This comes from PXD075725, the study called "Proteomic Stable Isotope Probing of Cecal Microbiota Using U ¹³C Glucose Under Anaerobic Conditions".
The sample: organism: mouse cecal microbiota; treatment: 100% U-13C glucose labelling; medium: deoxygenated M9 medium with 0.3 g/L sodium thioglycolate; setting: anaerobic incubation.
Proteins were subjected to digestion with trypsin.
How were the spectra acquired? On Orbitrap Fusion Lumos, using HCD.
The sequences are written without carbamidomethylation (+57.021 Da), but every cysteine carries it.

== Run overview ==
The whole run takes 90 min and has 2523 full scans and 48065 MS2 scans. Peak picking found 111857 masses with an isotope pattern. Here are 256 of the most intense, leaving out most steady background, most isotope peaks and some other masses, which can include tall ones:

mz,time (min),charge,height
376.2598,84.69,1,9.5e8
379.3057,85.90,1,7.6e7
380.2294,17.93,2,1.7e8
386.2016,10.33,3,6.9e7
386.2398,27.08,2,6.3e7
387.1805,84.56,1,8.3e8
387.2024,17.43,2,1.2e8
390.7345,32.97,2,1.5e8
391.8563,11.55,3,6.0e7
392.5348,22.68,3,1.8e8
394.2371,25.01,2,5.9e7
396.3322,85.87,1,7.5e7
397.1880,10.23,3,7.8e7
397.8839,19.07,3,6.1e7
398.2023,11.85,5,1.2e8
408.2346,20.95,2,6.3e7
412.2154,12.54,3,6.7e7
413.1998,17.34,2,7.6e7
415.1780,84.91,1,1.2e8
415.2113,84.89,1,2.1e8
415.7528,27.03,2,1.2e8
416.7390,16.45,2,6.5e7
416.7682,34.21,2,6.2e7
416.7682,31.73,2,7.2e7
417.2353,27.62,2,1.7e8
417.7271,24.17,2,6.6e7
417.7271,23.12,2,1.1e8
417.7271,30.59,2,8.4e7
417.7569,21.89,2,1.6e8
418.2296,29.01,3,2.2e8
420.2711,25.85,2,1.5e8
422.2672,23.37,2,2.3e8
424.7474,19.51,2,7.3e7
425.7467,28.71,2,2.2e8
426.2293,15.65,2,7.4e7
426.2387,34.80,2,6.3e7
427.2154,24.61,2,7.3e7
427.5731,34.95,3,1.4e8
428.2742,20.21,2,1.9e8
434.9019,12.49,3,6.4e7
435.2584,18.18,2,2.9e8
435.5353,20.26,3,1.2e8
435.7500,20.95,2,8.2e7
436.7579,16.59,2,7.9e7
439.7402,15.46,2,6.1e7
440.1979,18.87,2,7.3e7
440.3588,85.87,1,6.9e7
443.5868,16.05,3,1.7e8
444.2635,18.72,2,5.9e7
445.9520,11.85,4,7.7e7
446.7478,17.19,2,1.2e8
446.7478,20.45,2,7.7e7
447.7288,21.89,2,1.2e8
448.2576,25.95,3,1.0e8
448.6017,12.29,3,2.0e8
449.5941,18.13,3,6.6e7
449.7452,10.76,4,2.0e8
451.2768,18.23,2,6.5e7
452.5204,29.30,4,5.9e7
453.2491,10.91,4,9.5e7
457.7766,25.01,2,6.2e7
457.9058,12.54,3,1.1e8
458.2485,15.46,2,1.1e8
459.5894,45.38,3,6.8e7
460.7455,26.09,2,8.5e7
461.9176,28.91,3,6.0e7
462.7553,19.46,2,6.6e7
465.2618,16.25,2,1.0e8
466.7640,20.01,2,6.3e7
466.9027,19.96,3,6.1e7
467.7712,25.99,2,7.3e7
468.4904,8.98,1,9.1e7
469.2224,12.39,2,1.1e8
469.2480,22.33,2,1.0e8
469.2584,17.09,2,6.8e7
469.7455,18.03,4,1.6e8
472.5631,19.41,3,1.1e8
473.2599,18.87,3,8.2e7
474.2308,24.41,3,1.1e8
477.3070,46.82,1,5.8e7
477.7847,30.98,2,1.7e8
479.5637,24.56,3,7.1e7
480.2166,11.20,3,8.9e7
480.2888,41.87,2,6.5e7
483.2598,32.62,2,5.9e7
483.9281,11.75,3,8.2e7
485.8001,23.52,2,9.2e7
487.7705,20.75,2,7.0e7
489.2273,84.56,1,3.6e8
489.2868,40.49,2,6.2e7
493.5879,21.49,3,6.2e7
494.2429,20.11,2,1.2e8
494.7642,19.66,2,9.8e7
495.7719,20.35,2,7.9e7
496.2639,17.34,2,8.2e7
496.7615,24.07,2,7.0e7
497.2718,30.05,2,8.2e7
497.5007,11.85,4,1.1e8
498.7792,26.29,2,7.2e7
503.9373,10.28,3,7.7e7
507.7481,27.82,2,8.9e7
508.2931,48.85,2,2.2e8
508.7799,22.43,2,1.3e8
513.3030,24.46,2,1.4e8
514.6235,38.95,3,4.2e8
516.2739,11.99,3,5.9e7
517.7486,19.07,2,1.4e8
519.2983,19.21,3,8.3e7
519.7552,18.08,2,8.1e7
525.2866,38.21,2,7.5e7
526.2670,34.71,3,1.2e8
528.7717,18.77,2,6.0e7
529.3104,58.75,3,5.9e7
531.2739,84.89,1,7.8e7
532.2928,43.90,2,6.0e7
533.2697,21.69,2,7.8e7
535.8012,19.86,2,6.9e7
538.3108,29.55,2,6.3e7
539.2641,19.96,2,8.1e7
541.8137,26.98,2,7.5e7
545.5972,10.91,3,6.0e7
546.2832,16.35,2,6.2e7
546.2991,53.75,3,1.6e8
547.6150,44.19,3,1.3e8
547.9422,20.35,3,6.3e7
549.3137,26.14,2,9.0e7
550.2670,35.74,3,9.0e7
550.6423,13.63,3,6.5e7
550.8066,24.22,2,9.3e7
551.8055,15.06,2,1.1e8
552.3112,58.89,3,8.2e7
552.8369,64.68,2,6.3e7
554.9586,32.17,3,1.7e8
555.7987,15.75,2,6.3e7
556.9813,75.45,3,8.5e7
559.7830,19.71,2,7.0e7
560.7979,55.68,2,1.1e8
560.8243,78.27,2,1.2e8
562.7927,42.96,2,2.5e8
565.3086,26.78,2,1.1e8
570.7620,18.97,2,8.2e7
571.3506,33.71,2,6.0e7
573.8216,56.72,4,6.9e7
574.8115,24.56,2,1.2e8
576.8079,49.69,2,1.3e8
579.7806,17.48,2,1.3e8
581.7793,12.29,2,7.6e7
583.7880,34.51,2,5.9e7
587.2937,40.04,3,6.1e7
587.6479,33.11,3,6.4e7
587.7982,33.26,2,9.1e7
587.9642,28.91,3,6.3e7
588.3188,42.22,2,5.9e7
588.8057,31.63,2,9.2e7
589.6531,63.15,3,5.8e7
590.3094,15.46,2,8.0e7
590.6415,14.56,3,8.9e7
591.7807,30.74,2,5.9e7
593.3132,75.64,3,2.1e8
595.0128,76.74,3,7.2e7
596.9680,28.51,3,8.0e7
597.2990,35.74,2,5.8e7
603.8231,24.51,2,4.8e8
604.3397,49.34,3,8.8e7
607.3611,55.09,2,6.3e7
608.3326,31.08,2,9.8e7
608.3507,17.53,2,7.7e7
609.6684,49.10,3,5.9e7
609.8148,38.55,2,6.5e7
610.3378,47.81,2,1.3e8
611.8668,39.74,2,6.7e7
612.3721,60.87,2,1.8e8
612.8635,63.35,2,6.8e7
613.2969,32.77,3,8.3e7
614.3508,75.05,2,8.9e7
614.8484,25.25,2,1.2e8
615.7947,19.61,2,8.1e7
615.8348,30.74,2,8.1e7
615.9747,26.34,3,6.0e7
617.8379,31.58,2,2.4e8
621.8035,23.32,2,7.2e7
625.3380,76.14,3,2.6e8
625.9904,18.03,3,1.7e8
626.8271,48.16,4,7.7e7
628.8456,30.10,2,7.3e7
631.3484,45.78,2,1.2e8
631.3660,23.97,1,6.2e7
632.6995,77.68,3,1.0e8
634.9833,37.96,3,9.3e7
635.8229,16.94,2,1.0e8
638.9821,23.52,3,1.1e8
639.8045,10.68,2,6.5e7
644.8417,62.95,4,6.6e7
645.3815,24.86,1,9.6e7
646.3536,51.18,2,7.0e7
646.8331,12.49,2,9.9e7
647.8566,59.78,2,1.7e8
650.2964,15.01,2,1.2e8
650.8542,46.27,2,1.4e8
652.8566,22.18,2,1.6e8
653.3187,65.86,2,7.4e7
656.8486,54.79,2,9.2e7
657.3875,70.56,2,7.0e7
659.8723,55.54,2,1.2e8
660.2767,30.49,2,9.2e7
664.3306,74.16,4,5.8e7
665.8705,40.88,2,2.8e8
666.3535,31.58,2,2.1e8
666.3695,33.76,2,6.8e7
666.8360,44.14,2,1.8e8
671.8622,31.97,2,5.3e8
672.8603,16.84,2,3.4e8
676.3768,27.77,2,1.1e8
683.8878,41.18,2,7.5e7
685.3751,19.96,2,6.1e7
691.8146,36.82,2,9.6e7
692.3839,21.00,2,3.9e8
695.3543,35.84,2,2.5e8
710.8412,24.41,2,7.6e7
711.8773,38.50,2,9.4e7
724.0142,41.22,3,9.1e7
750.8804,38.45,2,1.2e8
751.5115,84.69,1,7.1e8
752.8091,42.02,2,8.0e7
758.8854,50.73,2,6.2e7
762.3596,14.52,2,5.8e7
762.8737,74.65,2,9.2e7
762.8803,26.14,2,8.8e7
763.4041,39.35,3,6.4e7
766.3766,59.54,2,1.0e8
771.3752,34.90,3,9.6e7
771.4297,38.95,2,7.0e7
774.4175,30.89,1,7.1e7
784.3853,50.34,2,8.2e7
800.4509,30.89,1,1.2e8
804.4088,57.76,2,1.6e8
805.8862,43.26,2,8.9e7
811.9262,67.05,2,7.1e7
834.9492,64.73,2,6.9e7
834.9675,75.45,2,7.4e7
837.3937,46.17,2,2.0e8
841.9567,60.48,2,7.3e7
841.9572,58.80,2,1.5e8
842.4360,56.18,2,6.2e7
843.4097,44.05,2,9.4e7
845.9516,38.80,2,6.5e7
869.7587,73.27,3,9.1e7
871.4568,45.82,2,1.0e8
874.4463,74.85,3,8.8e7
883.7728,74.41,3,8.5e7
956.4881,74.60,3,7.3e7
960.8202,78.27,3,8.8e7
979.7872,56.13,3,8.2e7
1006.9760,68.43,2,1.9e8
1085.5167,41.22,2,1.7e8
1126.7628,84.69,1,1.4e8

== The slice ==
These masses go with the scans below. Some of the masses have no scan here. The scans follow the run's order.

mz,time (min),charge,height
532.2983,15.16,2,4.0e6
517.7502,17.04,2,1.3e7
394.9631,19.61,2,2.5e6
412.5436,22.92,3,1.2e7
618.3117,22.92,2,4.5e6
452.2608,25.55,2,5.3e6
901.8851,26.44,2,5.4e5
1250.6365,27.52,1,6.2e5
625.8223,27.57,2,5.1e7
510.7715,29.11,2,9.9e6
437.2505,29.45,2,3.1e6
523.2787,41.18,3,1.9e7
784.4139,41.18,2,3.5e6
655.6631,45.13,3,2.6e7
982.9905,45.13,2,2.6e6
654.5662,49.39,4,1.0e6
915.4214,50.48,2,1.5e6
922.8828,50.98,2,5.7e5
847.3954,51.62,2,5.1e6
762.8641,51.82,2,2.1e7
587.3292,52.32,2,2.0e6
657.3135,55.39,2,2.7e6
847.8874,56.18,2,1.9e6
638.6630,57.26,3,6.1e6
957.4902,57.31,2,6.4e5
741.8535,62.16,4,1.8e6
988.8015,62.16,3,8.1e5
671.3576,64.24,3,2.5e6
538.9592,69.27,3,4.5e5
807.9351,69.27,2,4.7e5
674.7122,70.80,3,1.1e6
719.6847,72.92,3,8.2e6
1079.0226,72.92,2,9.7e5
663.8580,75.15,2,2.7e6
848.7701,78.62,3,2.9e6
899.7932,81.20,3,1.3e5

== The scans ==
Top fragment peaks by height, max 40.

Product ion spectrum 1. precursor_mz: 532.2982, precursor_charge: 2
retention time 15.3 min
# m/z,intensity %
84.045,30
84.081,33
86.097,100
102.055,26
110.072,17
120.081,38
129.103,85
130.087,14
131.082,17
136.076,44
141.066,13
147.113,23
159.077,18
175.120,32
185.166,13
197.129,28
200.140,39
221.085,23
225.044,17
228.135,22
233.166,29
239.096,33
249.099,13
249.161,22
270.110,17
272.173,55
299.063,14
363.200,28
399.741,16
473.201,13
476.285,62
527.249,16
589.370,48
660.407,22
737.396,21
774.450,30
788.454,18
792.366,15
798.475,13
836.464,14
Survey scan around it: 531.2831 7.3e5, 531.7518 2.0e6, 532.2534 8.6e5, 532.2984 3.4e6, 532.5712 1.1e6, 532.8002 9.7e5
First choice: KAYILADNR, probability 0.25; KAYIIADNR, probability 0.20
Labelled peaks for the leading candidate: 86.10 imm L/I; 476.29 b4; 589.37 b5; 136.08 imm Y; 200.14 b2; 84.08 imm K-NH3; 175.12 y1; 363.20 b3; 660.41 b6

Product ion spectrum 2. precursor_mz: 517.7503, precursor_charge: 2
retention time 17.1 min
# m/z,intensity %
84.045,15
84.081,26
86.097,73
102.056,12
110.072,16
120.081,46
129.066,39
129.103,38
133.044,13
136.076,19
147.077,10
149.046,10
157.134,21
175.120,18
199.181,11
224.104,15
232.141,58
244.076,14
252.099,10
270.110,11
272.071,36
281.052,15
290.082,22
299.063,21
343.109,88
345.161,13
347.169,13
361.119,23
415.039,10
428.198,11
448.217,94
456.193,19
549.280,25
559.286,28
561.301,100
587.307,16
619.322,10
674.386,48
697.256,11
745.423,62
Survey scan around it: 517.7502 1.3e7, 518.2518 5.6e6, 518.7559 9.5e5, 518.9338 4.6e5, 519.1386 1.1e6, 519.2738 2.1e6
First choice: ECALITDGR, probability 0.99
Labelled peaks: 561.30 y5; 448.22 y4; 343.11 b3-H2O; 86.10 imm L/I; 745.42 y7; 232.14 y2; 674.39 y6; 272.07 b2-H2O; 361.12 b3; 290.08 b2; 456.19 b4-H2O; 175.12 y1; 84.05 imm E-H2O; 133.04 imm C(cam); 347.17 y3; 345.16 internal CAL; 102.06 a1

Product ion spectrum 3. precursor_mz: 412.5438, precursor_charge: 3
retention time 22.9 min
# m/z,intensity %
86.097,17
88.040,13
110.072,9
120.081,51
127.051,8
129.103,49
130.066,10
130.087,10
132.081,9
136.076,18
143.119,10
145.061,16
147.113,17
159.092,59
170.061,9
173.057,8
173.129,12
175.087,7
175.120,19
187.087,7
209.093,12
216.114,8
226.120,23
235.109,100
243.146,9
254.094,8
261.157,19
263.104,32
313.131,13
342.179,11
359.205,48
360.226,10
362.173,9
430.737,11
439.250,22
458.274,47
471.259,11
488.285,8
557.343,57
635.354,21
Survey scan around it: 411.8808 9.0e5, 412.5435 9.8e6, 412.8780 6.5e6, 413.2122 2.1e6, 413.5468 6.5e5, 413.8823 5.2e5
First choice: DGWNKFQVNK, probability 0.99
Labelled peaks: 159.09 imm W; 120.08 imm F; 129.10 y1-H2O; 439.25 y7++; 635.35 y5; 261.16 y2; 147.11 y1; 145.06 a2; 88.04 a1; 342.18 internal QVN; 471.26 y4-NH3; 430.74 y7-NH3++; 130.09 y1-NH3; 360.23 y3; 243.15 y2-H2O; 488.29 y4; 173.06 b2

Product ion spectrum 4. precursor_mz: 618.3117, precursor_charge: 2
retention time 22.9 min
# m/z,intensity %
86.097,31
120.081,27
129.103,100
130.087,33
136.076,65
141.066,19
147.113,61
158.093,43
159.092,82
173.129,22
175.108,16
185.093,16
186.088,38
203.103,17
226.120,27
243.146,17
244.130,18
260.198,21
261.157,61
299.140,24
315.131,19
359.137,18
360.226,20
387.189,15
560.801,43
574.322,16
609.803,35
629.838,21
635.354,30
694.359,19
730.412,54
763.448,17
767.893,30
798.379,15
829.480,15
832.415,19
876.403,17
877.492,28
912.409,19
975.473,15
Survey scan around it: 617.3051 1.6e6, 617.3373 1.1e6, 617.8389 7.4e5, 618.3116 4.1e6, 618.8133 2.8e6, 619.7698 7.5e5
The same neutral mass as scan 3, in a different charge state and at about the same time. The peaks in common include scan 3's y1, y2, y3 and y5.
First choice: DGWNKFQVNK, probability 0.99
Labelled peaks: 129.10 y1-H2O; 159.09 imm W; 261.16 y2; 147.11 y1; 560.80 y9++; 609.80 precursor-NH3++; 130.09 y1-NH3; 635.35 y5; 877.49 y7; 120.08 imm F; 360.23 y3; 359.14 b3; 244.13 y2-NH3; 763.45 y6; 243.15 y2-H2O; 876.40 b7; 975.47 b8

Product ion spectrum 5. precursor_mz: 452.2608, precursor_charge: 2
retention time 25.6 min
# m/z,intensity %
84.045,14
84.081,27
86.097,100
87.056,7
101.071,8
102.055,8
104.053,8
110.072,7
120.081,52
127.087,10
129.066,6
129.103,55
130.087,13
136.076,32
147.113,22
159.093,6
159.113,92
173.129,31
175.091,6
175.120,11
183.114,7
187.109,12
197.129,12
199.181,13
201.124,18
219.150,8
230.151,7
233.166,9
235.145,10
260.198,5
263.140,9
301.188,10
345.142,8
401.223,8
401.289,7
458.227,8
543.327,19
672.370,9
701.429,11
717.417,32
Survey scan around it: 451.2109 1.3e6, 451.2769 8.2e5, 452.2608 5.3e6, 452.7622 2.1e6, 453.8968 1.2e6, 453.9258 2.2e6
First choice: SVTDQLLK, probability 0.25
Labelled peaks: 86.10 imm L/I; 159.11 a2; 129.10 y1-H2O; 717.42 y6; 84.08 imm K-NH3; 147.11 y1; 84.05 imm Q-NH3; 130.09 y1-NH3; 187.11 b2; 458.23 internal TDQL; 101.07 imm Q; 345.14 internal TDQ; 260.20 y2

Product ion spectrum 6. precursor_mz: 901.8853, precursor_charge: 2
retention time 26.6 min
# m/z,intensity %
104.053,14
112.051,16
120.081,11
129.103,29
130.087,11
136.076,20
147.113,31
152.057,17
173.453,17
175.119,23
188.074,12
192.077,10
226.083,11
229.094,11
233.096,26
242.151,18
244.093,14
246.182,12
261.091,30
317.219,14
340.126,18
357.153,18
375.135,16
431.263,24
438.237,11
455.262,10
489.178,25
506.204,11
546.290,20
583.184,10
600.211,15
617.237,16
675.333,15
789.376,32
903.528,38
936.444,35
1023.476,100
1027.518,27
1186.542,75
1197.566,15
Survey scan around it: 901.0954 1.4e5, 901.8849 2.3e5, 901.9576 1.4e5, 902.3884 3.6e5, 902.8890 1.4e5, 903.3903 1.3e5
First choice: MENNQYSFNEDNAVK, probability 0.99
Labelled peaks: 1023.48 y9; 1186.54 y10; 936.44 y8; 789.38 y7; 147.11 y1; 261.09 b2; 129.10 y1-H2O; 233.10 a2; 489.18 b4; 431.26 y4; 136.08 imm Y; 546.29 y5; 357.15 internal NNQ; 375.14 b3; 617.24 b5; 675.33 y6; 600.21 b5-NH3; 244.09 internal EN; 104.05 imm M; 317.22 y3; 246.18 y2; 120.08 imm F; 229.09 internal NN; 130.09 y1-NH3; 226.08 internal EN-H2O

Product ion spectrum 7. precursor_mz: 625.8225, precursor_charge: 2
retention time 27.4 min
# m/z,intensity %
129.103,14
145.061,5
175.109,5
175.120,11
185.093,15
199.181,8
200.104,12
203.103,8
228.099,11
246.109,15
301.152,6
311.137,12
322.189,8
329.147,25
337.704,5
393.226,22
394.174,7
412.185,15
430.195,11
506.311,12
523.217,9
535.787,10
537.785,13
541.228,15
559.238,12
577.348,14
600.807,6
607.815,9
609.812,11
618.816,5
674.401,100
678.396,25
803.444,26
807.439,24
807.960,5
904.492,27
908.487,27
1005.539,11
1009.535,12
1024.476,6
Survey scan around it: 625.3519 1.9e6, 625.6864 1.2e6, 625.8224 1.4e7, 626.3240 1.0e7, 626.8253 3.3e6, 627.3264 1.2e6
First choice: SGTTTEPAIAFR, probability 0.90; SGTTTEPALAFR, probability 0.10
Labelled peaks for the leading candidate: 674.40 y6; 904.49 y8; 803.44 y7; 329.15 b4-H2O; 393.23 y3; 246.11 b3; 185.09 internal TT-H2O; 577.35 y5; 559.24 b6-H2O; 506.31 y4; 430.20 b5-H2O; 1005.54 y9; 228.10 b3-H2O; 175.12 y1; 322.19 y2; 203.10 internal TT; 337.70 y6++; 145.06 b2; 175.11 internal TT-CO

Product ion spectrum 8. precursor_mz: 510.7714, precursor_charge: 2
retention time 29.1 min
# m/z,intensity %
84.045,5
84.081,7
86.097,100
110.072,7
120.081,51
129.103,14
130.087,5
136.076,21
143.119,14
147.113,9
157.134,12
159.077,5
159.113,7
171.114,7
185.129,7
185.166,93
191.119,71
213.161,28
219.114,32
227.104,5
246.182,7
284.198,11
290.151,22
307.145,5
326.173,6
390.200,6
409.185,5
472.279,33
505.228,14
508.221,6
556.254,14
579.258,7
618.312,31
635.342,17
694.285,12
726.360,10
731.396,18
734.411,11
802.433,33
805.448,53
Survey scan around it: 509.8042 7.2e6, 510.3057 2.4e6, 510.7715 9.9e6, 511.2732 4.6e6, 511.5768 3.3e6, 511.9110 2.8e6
First choice: none found

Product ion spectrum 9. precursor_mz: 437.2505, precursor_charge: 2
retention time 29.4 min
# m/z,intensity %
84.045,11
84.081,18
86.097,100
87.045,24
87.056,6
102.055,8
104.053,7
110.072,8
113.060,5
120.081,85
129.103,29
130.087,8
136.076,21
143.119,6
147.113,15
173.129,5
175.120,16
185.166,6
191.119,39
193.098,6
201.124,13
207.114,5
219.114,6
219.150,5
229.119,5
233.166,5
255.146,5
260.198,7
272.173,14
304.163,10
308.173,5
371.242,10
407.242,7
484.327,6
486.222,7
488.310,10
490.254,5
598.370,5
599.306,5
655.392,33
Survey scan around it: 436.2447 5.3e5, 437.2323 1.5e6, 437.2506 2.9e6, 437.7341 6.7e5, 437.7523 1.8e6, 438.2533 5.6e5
First choice: AFGNLVPR, probability 0.99
Labelled peaks: 86.10 imm L/I; 120.08 imm F; 191.12 a2; 655.39 y6; 175.12 y1; 272.17 y2; 371.24 y3; 219.11 b2; 484.33 y4; 87.06 imm N; 598.37 y5; 255.15 y2-NH3

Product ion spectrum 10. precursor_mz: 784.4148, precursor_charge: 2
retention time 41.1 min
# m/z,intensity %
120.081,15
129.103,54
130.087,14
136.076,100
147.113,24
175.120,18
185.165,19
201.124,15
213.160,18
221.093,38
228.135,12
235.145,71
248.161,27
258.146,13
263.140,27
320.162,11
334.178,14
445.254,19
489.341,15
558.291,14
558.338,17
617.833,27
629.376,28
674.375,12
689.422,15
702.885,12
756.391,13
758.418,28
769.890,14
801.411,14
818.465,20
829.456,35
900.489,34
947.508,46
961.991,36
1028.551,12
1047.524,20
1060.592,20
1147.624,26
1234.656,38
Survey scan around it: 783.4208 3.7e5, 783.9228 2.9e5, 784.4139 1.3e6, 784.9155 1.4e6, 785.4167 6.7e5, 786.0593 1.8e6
First choice: YGISSIEEAEKITK, probability 0.99
Labelled peaks: 136.08 imm Y; 129.10 y1-H2O; 947.51 y8; 1234.66 y11; 221.09 b2; 248.16 y2; 617.83 y11++; 1147.62 y10; 147.11 y1; 818.47 y7; 1060.59 y9; 201.12 internal IS; 489.34 y4; 689.42 y6; 334.18 b3; 130.09 y1-NH3; 258.15 internal EK; 674.38 y12++; 702.89 y13++

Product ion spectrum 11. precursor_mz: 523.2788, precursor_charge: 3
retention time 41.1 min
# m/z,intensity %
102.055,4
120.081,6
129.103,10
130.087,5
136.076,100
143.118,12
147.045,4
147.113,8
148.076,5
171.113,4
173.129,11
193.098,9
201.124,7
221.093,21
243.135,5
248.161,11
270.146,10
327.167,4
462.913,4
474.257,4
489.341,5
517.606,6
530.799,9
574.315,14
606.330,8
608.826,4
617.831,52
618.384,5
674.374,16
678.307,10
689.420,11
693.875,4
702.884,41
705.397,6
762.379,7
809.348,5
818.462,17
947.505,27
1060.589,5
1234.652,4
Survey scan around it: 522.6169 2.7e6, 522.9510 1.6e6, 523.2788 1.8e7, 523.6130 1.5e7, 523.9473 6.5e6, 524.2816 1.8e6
Same neutral mass as scan 10, at another charge and at about the same time. The peaks in common include that scan's y6, y7, y8, y9, y11, y11++, y12++ and y13++.
First choice: YGISSIEEAEKITK, probability 0.99
Labelled peaks: 136.08 imm Y; 617.83 y11++; 702.88 y13++; 947.51 y8; 221.09 b2; 818.46 y7; 674.37 y12++; 574.32 y10++; 143.12 internal GI-CO; 689.42 y6; 173.13 internal IS-CO; 248.16 y2; 129.10 y1-H2O; 193.10 a2; 530.80 y9++; 147.11 y1; 201.12 internal IS; 517.61 precursor-NH3+++; 489.34 y4; 1060.59 y9; 618.38 y5; 243.14 internal IE; 130.09 y1-NH3; 171.11 internal GI; 693.88 y13-H2O++; 1234.65 y11; 474.26 y8++; 608.83 y11-H2O++; 102.06 imm E

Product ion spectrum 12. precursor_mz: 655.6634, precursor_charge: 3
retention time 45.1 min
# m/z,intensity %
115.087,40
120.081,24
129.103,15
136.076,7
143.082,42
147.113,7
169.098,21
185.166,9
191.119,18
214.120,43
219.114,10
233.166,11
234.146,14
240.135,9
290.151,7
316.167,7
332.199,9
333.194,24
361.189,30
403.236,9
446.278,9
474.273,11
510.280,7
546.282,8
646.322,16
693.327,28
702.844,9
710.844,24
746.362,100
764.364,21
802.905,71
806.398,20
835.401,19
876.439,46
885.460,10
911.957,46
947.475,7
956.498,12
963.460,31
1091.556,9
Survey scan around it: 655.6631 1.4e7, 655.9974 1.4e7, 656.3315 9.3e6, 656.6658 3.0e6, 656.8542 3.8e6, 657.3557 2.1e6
First choice: AAAFIAEAEKGAAAGCELSK, probability 0.99
Labelled peaks: 746.36 y15++; 802.91 y16++; 911.96 y18++; 876.44 y17++; 214.12 b3; 143.08 b2; 115.09 a2; 963.46 y10; 361.19 b4; 693.33 y6; 333.19 a4; 120.08 imm F; 710.84 y14++; 764.36 y7; 835.40 y8; 191.12 internal AF-CO; 646.32 y13++; 129.10 y1-H2O; 234.15 y2; 474.27 b5; 219.11 internal AF; 1091.56 y11; 332.20 internal AFI; 403.24 internal AAFI; 446.28 a5; 546.28 y11++; 947.48 y19++; 147.11 y1; 290.15 internal AAF

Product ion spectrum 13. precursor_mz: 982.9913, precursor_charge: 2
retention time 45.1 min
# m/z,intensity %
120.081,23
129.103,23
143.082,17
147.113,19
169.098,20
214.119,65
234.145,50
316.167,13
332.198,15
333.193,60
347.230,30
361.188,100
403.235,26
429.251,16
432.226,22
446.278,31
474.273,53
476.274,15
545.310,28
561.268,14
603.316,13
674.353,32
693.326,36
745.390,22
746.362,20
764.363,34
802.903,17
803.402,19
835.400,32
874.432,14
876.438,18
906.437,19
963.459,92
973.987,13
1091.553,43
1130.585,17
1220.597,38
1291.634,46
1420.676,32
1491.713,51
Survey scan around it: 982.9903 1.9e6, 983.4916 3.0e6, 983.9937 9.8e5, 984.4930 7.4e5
Same neutral mass as scan 12, in a different charge state and at about the same time. Recurring here: that scan's y6, y7, y8, y10, y11, y15++, y16++ and y17++.
First choice: AAAFIAEAEKGAAAGCELSK, probability 0.99
Labelled peaks: 361.19 b4; 963.46 y10; 214.12 b3; 333.19 a4; 474.27 b5; 1491.71 y15; 234.15 y2; 1291.63 y13; 1091.55 y11; 1220.60 y12; 693.33 y6; 764.36 y7; 1420.68 y14; 674.35 b7; 835.40 y8; 446.28 a5; 347.23 y3; 545.31 b6; 403.24 internal AAFI; 129.10 y1-H2O; 120.08 imm F; 745.39 b8; 746.36 y15++; 147.11 y1; 803.40 y16++ iso1; 906.44 y9; 876.44 y17++; 802.90 y16++; 1130.59 b12; 143.08 b2; 332.20 internal AFI; 476.27 y4; 874.43 b9; 973.99 precursor-H2O++

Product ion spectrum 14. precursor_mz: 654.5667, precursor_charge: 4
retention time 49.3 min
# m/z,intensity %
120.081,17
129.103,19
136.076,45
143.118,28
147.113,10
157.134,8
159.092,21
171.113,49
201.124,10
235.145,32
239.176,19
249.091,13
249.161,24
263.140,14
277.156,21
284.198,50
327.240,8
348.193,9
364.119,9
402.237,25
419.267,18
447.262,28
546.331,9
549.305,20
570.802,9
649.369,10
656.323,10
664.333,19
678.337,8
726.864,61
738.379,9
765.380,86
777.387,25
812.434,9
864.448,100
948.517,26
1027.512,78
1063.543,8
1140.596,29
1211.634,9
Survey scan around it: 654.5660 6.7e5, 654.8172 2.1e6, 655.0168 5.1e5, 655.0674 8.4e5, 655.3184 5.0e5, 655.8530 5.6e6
First choice: VYWEDGAQITPPHDSGIMDEVKK, probability 0.60
Labelled peaks: 726.86 y13++; 136.08 imm Y; 235.15 a2; 777.39 y14++; 159.09 imm W; 129.10 y1-H2O; 263.14 b2; 147.11 y1; 678.34 y12++

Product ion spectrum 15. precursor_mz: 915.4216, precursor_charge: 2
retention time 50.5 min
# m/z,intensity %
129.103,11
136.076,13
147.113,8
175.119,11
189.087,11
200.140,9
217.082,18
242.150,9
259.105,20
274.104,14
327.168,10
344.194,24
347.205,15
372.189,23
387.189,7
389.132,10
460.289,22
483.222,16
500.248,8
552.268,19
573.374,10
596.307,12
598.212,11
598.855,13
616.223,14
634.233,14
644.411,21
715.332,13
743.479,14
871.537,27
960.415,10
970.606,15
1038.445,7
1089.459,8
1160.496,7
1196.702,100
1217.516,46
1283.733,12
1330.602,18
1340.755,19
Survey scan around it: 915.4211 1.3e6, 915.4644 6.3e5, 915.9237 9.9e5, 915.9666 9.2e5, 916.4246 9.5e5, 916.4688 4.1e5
First choice: GSNIQIGAENMYFEEK, probability 0.99
Labelled peaks: 1217.52 y10; 344.19 a4; 372.19 b4; 259.11 b3; 552.27 y4; 1330.60 y11; 483.22 b5-NH3; 715.33 y5; 136.08 imm Y; 596.31 b6-NH3; 129.10 y1-H2O; 960.42 y7; 242.15 internal IGA; 1089.46 y8; 147.11 y1; 500.25 b5; 387.19 y3-H2O; 1160.50 y9

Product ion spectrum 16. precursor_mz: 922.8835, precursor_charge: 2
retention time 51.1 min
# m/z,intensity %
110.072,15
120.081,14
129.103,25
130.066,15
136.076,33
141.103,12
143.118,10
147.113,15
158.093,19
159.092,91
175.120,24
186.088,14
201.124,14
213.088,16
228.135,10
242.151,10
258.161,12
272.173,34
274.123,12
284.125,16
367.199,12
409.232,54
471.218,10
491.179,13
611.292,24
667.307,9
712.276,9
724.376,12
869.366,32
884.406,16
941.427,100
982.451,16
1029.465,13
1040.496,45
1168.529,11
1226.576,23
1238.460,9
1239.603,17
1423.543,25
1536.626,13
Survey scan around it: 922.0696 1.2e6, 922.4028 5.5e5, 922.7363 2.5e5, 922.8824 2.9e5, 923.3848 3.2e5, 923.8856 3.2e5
First choice: APDYDDWISDNGEGYK, probability 0.90
Labelled peaks: 159.09 imm W; 136.08 imm Y; 869.37 y8; 129.10 y1-H2O; 284.13 b3; 982.45 y9; 147.11 y1; 491.18 internal PDYD; 141.10 a2; 367.20 y3; 1168.53 y10; 667.31 y6

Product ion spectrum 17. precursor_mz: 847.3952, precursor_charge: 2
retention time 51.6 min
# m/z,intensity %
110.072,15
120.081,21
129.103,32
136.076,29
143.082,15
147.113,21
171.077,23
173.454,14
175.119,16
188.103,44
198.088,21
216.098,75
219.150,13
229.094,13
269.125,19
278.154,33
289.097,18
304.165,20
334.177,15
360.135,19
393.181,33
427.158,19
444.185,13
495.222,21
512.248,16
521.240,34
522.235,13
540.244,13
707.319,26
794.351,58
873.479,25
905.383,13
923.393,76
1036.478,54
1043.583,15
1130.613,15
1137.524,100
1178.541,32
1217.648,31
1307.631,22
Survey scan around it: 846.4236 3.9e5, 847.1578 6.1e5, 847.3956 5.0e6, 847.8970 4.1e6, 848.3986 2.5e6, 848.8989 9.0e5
First choice: NTGNGLTIESWQDMK, probability 0.99
Labelled peaks: 1137.52 y9; 923.39 y7; 216.10 b2; 794.35 y6; 1036.48 y8; 188.10 a2; 521.24 y4; 278.15 y2; 393.18 y3; 129.10 y1-H2O; 707.32 y5; 1307.63 y11; 147.11 y1; 198.09 b2-H2O; 427.16 b5-NH3; 540.24 b6-NH3; 229.09 internal GNG; 444.19 b5; 905.38 y7-H2O

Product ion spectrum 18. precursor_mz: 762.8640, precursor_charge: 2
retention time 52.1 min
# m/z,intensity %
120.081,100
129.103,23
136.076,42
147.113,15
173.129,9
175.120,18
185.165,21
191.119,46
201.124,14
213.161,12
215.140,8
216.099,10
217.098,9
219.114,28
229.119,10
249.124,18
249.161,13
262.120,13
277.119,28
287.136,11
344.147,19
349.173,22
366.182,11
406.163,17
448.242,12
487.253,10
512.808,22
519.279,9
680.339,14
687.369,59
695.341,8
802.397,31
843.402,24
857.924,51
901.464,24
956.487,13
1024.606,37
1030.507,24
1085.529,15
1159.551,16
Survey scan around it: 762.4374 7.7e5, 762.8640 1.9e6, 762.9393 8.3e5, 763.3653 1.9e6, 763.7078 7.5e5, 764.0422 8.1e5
First choice: AFFEEVDPAAVSDK, probability 0.99
Labelled peaks: 120.08 imm F; 687.37 y7; 191.12 a2; 802.40 y8; 219.11 b2; 277.12 internal FE; 901.46 y9; 1030.51 y10; 129.10 y1-H2O; 349.17 y3; 344.15 internal EVD; 249.12 internal FE-CO; 406.16 internal FEE; 1159.55 y11; 147.11 y1; 201.12 internal EV-CO; 448.24 y4; 366.18 b3; 229.12 internal EV; 519.28 y5

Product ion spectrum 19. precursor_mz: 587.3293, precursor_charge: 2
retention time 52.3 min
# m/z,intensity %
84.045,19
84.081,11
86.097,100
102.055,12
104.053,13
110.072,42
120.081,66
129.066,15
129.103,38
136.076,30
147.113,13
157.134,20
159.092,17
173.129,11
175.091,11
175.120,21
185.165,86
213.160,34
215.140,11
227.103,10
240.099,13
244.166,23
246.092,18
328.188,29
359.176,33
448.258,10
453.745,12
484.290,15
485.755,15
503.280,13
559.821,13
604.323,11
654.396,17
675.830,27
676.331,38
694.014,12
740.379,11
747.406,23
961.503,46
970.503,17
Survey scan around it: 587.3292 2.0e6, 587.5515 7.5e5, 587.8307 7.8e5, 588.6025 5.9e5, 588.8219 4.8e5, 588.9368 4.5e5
First choice: IVDVALDGFPK, probability 0.99
Labelled peaks: 86.10 imm L/I; 185.17 a2; 120.08 imm F; 961.50 y9; 129.10 y1-H2O; 213.16 b2; 328.19 b3; 244.17 y2; 747.41 y7; 147.11 y1; 84.08 imm K-NH3; 448.26 y4

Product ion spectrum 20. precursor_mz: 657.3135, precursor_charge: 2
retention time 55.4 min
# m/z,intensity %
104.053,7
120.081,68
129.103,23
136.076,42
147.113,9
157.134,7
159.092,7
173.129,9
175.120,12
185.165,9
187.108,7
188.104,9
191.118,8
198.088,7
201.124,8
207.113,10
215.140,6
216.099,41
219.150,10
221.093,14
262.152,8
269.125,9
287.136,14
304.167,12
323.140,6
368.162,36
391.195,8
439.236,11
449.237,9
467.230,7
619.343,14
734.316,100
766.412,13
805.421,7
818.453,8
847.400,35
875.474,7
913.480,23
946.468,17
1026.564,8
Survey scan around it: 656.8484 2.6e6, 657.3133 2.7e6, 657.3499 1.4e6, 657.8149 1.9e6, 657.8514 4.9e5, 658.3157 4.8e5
First choice: YGFVLPMDESR, probability 0.99
Labelled peaks: 734.32 y6; 120.08 imm F; 136.08 imm Y; 368.16 b3; 847.40 y7; 946.47 y8; 221.09 b2; 175.12 y1; 304.17 internal GFV; 439.24 a4; 391.20 y3; 262.15 y2; 467.23 b4; 104.05 imm M
Probable co-eluting peptide: NTAIFFGLSGTGK, 2+, precursor 656.85. Ions: 147.11 y1; 216.10 b2; 287.14 b3; 449.24 y5; 619.34 y7; 766.41 y8; 913.48 y9; 1026.56 y10

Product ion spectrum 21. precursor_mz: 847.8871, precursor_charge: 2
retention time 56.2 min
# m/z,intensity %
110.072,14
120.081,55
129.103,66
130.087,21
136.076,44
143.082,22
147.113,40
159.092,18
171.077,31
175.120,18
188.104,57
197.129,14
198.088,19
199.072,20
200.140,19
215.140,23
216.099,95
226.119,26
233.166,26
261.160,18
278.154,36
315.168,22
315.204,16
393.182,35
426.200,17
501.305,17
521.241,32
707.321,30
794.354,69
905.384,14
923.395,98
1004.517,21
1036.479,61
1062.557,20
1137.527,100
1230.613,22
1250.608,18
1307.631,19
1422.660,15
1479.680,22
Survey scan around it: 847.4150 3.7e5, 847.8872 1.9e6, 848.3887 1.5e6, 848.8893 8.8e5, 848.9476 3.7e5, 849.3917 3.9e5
Relative to scan 17, the neutral mass is about 0.98 Da heavier. Recurring here: that scan's y3, y4, y5, y6, y7, y8, y9 and y11.
First choice: NTGN[Deamidated]GLTIESWQDMK, probability 0.99
Labelled peaks: 1137.53 y9; 923.40 y7; 216.10 b2; 794.35 y6; 129.10 y1-H2O; 1036.48 y8; 188.10 a2; 147.11 y1; 278.15 y2; 393.18 y3; 521.24 y4; 707.32 y5; 215.14 internal LT; 1479.68 y13; 130.09 y1-NH3; 199.07 b2-NH3; 198.09 b2-H2O; 1307.63 y11; 159.09 imm W; 1250.61 y10; 1422.66 y12; 197.13 internal LT-H2O; 905.38 y7-H2O

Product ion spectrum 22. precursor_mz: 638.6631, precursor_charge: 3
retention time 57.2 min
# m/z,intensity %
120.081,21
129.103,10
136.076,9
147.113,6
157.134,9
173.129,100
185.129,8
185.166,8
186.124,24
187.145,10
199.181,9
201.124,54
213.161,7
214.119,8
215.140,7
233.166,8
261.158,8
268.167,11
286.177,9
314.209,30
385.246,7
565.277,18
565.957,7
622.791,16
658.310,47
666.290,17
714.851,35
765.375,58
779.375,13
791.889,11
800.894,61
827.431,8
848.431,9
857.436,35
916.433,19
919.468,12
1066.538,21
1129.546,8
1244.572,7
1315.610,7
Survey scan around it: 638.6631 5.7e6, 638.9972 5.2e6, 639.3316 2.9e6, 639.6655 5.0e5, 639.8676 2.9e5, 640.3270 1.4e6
First choice: SLLATLADGGVHLSSACGGK, probability 0.99
Labelled peaks: 173.13 a2; 800.89 y17++; 765.38 y16++; 201.12 b2; 658.31 y14++; 857.44 y18++; 714.85 y15++; 314.21 b3; 186.12 y2-H2O; 916.43 y9; 565.28 y12++; 666.29 y7; 622.79 y13++; 779.38 y8; 791.89 y17-H2O++; 268.17 internal LAT-H2O; 129.10 y1-H2O; 187.15 internal TL-CO; 286.18 internal LAT; 157.13 internal LA-CO; 848.43 y18-H2O++; 261.16 y3; 185.13 internal LA; 214.12 internal GGV; 1129.55 y12; 1244.57 y13; 385.25 b4; 1315.61 y14; 215.14 internal TL; 147.11 y1

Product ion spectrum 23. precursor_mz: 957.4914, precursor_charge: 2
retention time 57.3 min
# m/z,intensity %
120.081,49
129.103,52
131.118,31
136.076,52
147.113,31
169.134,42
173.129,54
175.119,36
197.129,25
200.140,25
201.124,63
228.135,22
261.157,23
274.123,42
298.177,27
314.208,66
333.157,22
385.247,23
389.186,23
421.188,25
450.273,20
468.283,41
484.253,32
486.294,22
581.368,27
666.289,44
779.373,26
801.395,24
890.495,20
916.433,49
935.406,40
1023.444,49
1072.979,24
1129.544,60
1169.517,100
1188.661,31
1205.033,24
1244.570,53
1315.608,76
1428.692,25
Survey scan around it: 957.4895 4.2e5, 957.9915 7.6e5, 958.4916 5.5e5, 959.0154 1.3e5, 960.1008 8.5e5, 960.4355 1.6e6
Same neutral mass as scan 22, in a different charge state and at about the same time. Recurring here: scan 22's y1, y3, y7, y8, y9, y12, y13 and y14.
First choice: SLLATLADGGVHLSSACGGK, probability 0.99
Labelled peaks: 1315.61 y14; 314.21 b3; 201.12 b2; 1129.54 y12; 173.13 a2; 1244.57 y13; 129.10 y1-H2O; 916.43 y9; 666.29 y7; 468.28 b5-H2O; 147.11 y1; 581.37 b6-H2O; 779.37 y8; 1428.69 y15; 421.19 y4; 385.25 b4; 261.16 y3; 486.29 b5

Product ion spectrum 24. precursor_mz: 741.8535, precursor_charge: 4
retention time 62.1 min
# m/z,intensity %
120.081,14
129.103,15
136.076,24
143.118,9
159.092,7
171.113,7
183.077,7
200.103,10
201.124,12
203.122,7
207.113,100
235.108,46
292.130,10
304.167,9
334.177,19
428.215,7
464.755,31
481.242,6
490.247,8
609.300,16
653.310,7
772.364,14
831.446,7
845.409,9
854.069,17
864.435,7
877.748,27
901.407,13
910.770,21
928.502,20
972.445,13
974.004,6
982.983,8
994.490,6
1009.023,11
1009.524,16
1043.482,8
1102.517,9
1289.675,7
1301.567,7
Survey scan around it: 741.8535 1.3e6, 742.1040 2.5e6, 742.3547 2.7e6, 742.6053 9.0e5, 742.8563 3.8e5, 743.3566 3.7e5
First choice: SFVAGADIAEMKDKTVEEAAEYGAYGNK, probability 0.90
Labelled peaks: 207.11 a2; 235.11 b2; 877.75 y25+++; 136.08 imm Y; 910.77 y26+++; 334.18 b3; 854.07 y24+++; 609.30 y6; 129.10 y1-H2O; 772.36 y7; 120.08 imm F; 972.45 y9; 901.41 y8; 201.12 internal TV; 292.13 internal YGA; 200.10 internal AGA; 1102.52 y20++; 143.12 internal VA-CO; 1043.48 y10; 171.11 internal VA; 1301.57 y12; 481.24 y4

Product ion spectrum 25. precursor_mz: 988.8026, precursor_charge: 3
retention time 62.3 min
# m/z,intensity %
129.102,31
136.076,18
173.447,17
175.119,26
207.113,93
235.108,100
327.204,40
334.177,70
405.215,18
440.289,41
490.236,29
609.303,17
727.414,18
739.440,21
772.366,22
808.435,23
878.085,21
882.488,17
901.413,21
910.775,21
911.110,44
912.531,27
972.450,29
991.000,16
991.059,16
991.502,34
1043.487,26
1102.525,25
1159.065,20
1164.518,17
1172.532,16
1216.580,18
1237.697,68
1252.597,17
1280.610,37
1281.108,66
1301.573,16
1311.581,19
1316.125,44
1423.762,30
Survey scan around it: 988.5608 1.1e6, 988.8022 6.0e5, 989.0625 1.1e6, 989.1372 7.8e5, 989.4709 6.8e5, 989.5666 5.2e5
The same neutral mass as scan 24, at another charge and at about the same time. Shared peaks include scan 24's y6, y7, y8, y9, y10, y12, y20++ and y26+++.
First choice: SFVAGADIAEMKDKTVEEAAEYGAYGNK, probability 0.90
Labelled peaks: 235.11 b2; 207.11 a2; 334.18 b3; 1281.11 y24++ iso1; 1316.13 y25++; 911.11 y26+++ iso1; 1280.61 y24++; 129.10 y1-H2O; 972.45 y9; 1043.49 y10; 1102.53 y20++; 772.37 y7; 901.41 y8; 910.78 y26+++; 1159.07 y21++; 1216.58 y22++; 136.08 imm Y; 405.22 b4; 609.30 y6; 1301.57 y12; 1172.53 y11
Probable co-eluting peptide: VINILGEPIDGKGPIIGDR, 2+, precursor 988.56. Ions: 175.12 y1; 327.20 b3; 440.29 b4; 727.41 y7; 739.44 b7; 912.53 y9; 1237.70 y12; 1423.76 y14

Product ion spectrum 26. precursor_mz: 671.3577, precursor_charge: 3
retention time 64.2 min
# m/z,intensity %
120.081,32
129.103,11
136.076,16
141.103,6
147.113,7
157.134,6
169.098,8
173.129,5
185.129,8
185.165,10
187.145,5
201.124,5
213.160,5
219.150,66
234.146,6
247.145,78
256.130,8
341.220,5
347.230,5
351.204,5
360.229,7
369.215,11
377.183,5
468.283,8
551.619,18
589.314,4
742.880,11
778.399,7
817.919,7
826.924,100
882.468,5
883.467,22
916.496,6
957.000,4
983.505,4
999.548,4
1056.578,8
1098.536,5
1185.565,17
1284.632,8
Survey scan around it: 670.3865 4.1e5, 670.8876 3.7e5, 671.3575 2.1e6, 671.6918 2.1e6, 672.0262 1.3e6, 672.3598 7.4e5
First choice: VFIPASLVSDTYEKDLSK, probability 0.99
Labelled peaks: 826.92 y15++; 247.15 b2; 219.15 a2; 120.08 imm F; 883.47 y16++; 551.62 y15+++; 1185.57 y10; 136.08 imm Y; 369.22 internal IPAS; 742.88 y13++; 129.10 y1-H2O; 185.17 internal LV-CO; 1284.63 y11; 468.28 internal PASLV; 169.10 internal PA; 256.13 internal PAS; 817.92 y15-H2O++; 147.11 y1; 778.40 y14++; 360.23 b3; 141.10 internal PA-CO; 234.15 y2; 1098.54 y9; 173.13 internal SL-CO; 201.12 internal SL; 347.23 y3; 213.16 internal LV; 983.51 y8; 957.00 y17++; 589.31 y16+++

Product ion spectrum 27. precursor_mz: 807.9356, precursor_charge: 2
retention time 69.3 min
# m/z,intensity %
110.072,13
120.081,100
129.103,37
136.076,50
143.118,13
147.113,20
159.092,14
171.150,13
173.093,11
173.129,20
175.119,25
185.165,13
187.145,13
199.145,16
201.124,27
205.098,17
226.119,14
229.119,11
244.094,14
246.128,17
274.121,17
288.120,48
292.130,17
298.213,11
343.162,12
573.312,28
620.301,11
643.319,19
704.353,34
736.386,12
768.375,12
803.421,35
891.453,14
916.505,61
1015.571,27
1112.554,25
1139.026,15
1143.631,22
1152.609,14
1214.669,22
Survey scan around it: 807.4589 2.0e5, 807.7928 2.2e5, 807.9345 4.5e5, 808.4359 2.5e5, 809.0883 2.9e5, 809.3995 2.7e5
First choice: TADIAQVLVMGAQAAR, probability 0.99
Labelled peaks: 916.51 y9; 288.12 b3; 803.42 y8; 704.35 y7; 573.31 y6; 1015.57 y10; 175.12 y1; 1143.63 y11; 1214.67 y12; 1152.61 b12-H2O; 173.09 b2

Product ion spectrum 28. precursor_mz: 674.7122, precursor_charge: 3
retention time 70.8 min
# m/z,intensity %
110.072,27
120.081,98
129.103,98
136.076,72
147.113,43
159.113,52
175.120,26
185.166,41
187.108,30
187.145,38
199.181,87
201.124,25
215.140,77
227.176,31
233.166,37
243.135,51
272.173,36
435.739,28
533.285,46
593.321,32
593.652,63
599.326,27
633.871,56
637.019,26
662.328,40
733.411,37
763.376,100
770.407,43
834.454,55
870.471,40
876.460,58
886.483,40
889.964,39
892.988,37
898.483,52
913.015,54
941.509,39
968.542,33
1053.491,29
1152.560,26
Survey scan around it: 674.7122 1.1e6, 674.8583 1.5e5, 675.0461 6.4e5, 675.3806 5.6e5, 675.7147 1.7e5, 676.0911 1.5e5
First choice: LIQKDVEAAIAHVESLTGK, probability 0.90
Labelled peaks: 129.10 y1-H2O; 199.18 a2; 834.45 y16++; 898.48 y17++; 147.11 y1; 770.41 y15++; 870.47 y8; 889.96 y17-NH3++; 941.51 y9; 233.17 b4-H2O++; 733.41 y7; 968.54 b9; 227.18 b2; 187.11 y2-NH3; 435.74 y8++; 599.33 y17+++; 110.07 imm H; 637.02 y18+++; 201.12 y4-NH3++

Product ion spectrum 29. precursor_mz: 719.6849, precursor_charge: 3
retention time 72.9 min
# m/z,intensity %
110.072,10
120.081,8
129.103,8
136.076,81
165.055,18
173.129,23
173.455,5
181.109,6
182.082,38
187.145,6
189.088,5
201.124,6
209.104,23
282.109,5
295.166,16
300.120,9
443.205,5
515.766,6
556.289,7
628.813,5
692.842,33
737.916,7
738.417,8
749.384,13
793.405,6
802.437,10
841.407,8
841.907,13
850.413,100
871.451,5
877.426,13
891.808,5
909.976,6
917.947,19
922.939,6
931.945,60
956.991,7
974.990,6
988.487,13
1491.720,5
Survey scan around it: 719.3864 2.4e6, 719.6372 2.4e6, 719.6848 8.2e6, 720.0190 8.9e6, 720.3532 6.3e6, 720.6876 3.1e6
First choice: HASFIGNFRPEQISDYLY, probability 0.99
Labelled peaks: 850.41 b15++; 136.08 imm Y; 931.95 b16++; 182.08 y1; 692.84 b12++; 209.10 b2; 173.13 internal IS-CO; 295.17 y2; 749.38 b13++; 841.91 b15-NH3++; 988.49 b17++; 110.07 imm H; 841.41 b15-H2O++; 120.08 imm F; 556.29 b5; 922.94 b16-H2O++; 181.11 a2; 515.77 b9++; 201.12 internal IS; 443.21 b4; 628.81 b11++

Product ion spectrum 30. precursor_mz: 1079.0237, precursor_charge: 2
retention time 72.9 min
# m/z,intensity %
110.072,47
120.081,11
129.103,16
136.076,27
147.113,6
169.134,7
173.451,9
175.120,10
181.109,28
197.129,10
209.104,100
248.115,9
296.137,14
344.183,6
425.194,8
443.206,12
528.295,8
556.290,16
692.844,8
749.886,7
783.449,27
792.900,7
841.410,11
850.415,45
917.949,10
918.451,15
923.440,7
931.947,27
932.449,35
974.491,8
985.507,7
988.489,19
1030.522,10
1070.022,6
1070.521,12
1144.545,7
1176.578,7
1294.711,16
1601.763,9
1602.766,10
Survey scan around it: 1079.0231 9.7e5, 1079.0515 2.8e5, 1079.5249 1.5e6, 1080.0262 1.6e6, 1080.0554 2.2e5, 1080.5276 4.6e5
Same neutral mass as scan 29, at another charge and at about the same time. Recurring here: scan 29's b2, b4, b5, b12++, b15++, b16++ and b17++.
First choice: HASFIGNFRPEQISDYLY, probability 0.99
Labelled peaks: 209.10 b2; 110.07 imm H; 850.42 b15++; 932.45 b16++ iso1; 181.11 a2; 136.08 imm Y; 931.95 b16++; 988.49 b17++; 556.29 b5; 296.14 b3; 1070.52 precursor-NH3++; 443.21 b4; 120.08 imm F; 841.41 b15-H2O++; 1602.77 y13 iso1; 1030.52 b9; 1601.76 y13; 528.30 a5; 425.19 b4-H2O; 692.84 b12++; 792.90 b14++; 923.44 b16-NH3++; 1070.02 precursor-H2O++

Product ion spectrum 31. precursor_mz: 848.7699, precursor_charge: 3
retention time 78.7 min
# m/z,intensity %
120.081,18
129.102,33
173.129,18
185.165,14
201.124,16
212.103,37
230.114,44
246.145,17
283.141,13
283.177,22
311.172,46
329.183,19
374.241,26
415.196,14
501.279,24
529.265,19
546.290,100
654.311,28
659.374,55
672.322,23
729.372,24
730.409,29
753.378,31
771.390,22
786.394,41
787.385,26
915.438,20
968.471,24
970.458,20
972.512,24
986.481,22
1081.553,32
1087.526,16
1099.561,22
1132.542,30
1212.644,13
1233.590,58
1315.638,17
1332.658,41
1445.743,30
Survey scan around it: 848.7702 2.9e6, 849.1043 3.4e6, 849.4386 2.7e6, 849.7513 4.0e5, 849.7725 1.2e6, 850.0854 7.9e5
First choice: GATVDDIVNTIIVTCNQAIGDKNL, probability 0.99
Labelled peaks: 546.29 y5; 1233.59 y11; 659.37 y6; 311.17 b4-H2O; 230.11 b3; 1332.66 y12; 212.10 b3-H2O; 1081.55 b11-H2O; 753.38 b8-H2O; 1132.54 y10; 1445.74 y13; 730.41 y7; 654.31 b7-H2O; 374.24 y3; 972.51 y9; 968.47 b10-H2O; 672.32 b7; 986.48 b10; 1099.56 b11; 771.39 b8; 329.18 b4; 529.27 y5-NH3; 173.13 internal TV-CO; 246.15 y2; 1315.64 y12-NH3; 201.12 internal TV; 415.20 internal GDKN; 1212.64 b12

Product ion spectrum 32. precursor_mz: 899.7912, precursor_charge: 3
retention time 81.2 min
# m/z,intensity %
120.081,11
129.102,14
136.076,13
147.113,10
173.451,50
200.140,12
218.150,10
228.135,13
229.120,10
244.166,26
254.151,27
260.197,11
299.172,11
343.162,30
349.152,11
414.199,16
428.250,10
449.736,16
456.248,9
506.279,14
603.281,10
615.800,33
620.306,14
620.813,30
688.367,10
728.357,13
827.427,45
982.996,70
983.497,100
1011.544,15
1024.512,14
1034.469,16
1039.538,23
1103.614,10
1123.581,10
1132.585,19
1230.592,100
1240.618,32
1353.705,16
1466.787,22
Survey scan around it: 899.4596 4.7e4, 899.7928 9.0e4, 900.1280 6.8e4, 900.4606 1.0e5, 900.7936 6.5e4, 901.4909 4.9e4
First choice: ASLYNALPMESVNALVAAMKEFEAK, probability 0.90
Labelled peaks: 983.50 y18++ iso1; 983.00 y18++; 1240.62 b23++; 254.15 b3-H2O; 244.17 a3; 1039.54 y19++; 1024.51 y9; 129.10 y1-H2O; 620.31 b6; 136.08 imm Y; 200.14 y2-H2O; 299.17 internal NAL; 349.15 internal YNA; 120.08 imm F; 147.11 y1; 603.28 b6-NH3; 1123.58 y10; 218.15 y2
Probable co-eluting peptide: RDDIEVVAINDLLPVDYMAYMLK, 3+, precursor 899.46. Ions: 260.20 y2; 728.36 b6; 827.43 b7; 1011.54 b9; 1034.47 y8; 1230.59 y10; 1353.71 b12; 1466.79 b13

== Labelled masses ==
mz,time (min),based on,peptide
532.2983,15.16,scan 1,KAYILADNR (only a guess)
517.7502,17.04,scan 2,ECALITDGR
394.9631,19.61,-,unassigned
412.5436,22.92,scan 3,DGWNKFQVNK
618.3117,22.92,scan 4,DGWNKFQVNK
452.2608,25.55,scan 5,SVTDQLLK (only a guess)
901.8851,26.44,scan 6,MENNQYSFNEDNAVK
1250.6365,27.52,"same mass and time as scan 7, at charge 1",SGTTTEPAIAFR
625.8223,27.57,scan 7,SGTTTEPAIAFR
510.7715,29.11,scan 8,unassigned
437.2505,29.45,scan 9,AFGNLVPR
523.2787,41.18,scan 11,YGISSIEEAEKITK
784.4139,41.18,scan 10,YGISSIEEAEKITK
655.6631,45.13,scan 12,AAAFIAEAEKGAAAGCELSK
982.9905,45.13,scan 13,AAAFIAEAEKGAAAGCELSK
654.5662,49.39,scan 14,VYWEDGAQITPPHDSGIMDEVKK (uncertain)
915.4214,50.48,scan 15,GSNIQIGAENMYFEEK
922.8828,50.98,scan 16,APDYDDWISDNGEGYK
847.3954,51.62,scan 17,NTGNGLTIESWQDMK
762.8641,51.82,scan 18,AFFEEVDPAAVSDK
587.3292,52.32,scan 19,IVDVALDGFPK
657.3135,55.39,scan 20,YGFVLPMDESR
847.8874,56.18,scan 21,NTGN[Deamidated]GLTIESWQDMK
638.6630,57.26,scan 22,SLLATLADGGVHLSSACGGK
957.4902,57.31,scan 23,SLLATLADGGVHLSSACGGK
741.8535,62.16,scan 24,SFVAGADIAEMKDKTVEEAAEYGAYGNK
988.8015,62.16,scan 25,SFVAGADIAEMKDKTVEEAAEYGAYGNK
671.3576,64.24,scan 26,VFIPASLVSDTYEKDLSK
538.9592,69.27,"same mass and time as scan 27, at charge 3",TADIAQVLVMGAQAAR
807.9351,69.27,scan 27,TADIAQVLVMGAQAAR
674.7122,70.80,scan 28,LIQKDVEAAIAHVESLTGK
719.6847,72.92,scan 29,HASFIGNFRPEQISDYLY
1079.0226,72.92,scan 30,HASFIGNFRPEQISDYLY
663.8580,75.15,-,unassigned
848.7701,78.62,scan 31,GATVDDIVNTIIVTCNQAIGDKNL
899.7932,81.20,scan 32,ASLYNALPMESVNALVAAMKEFEAK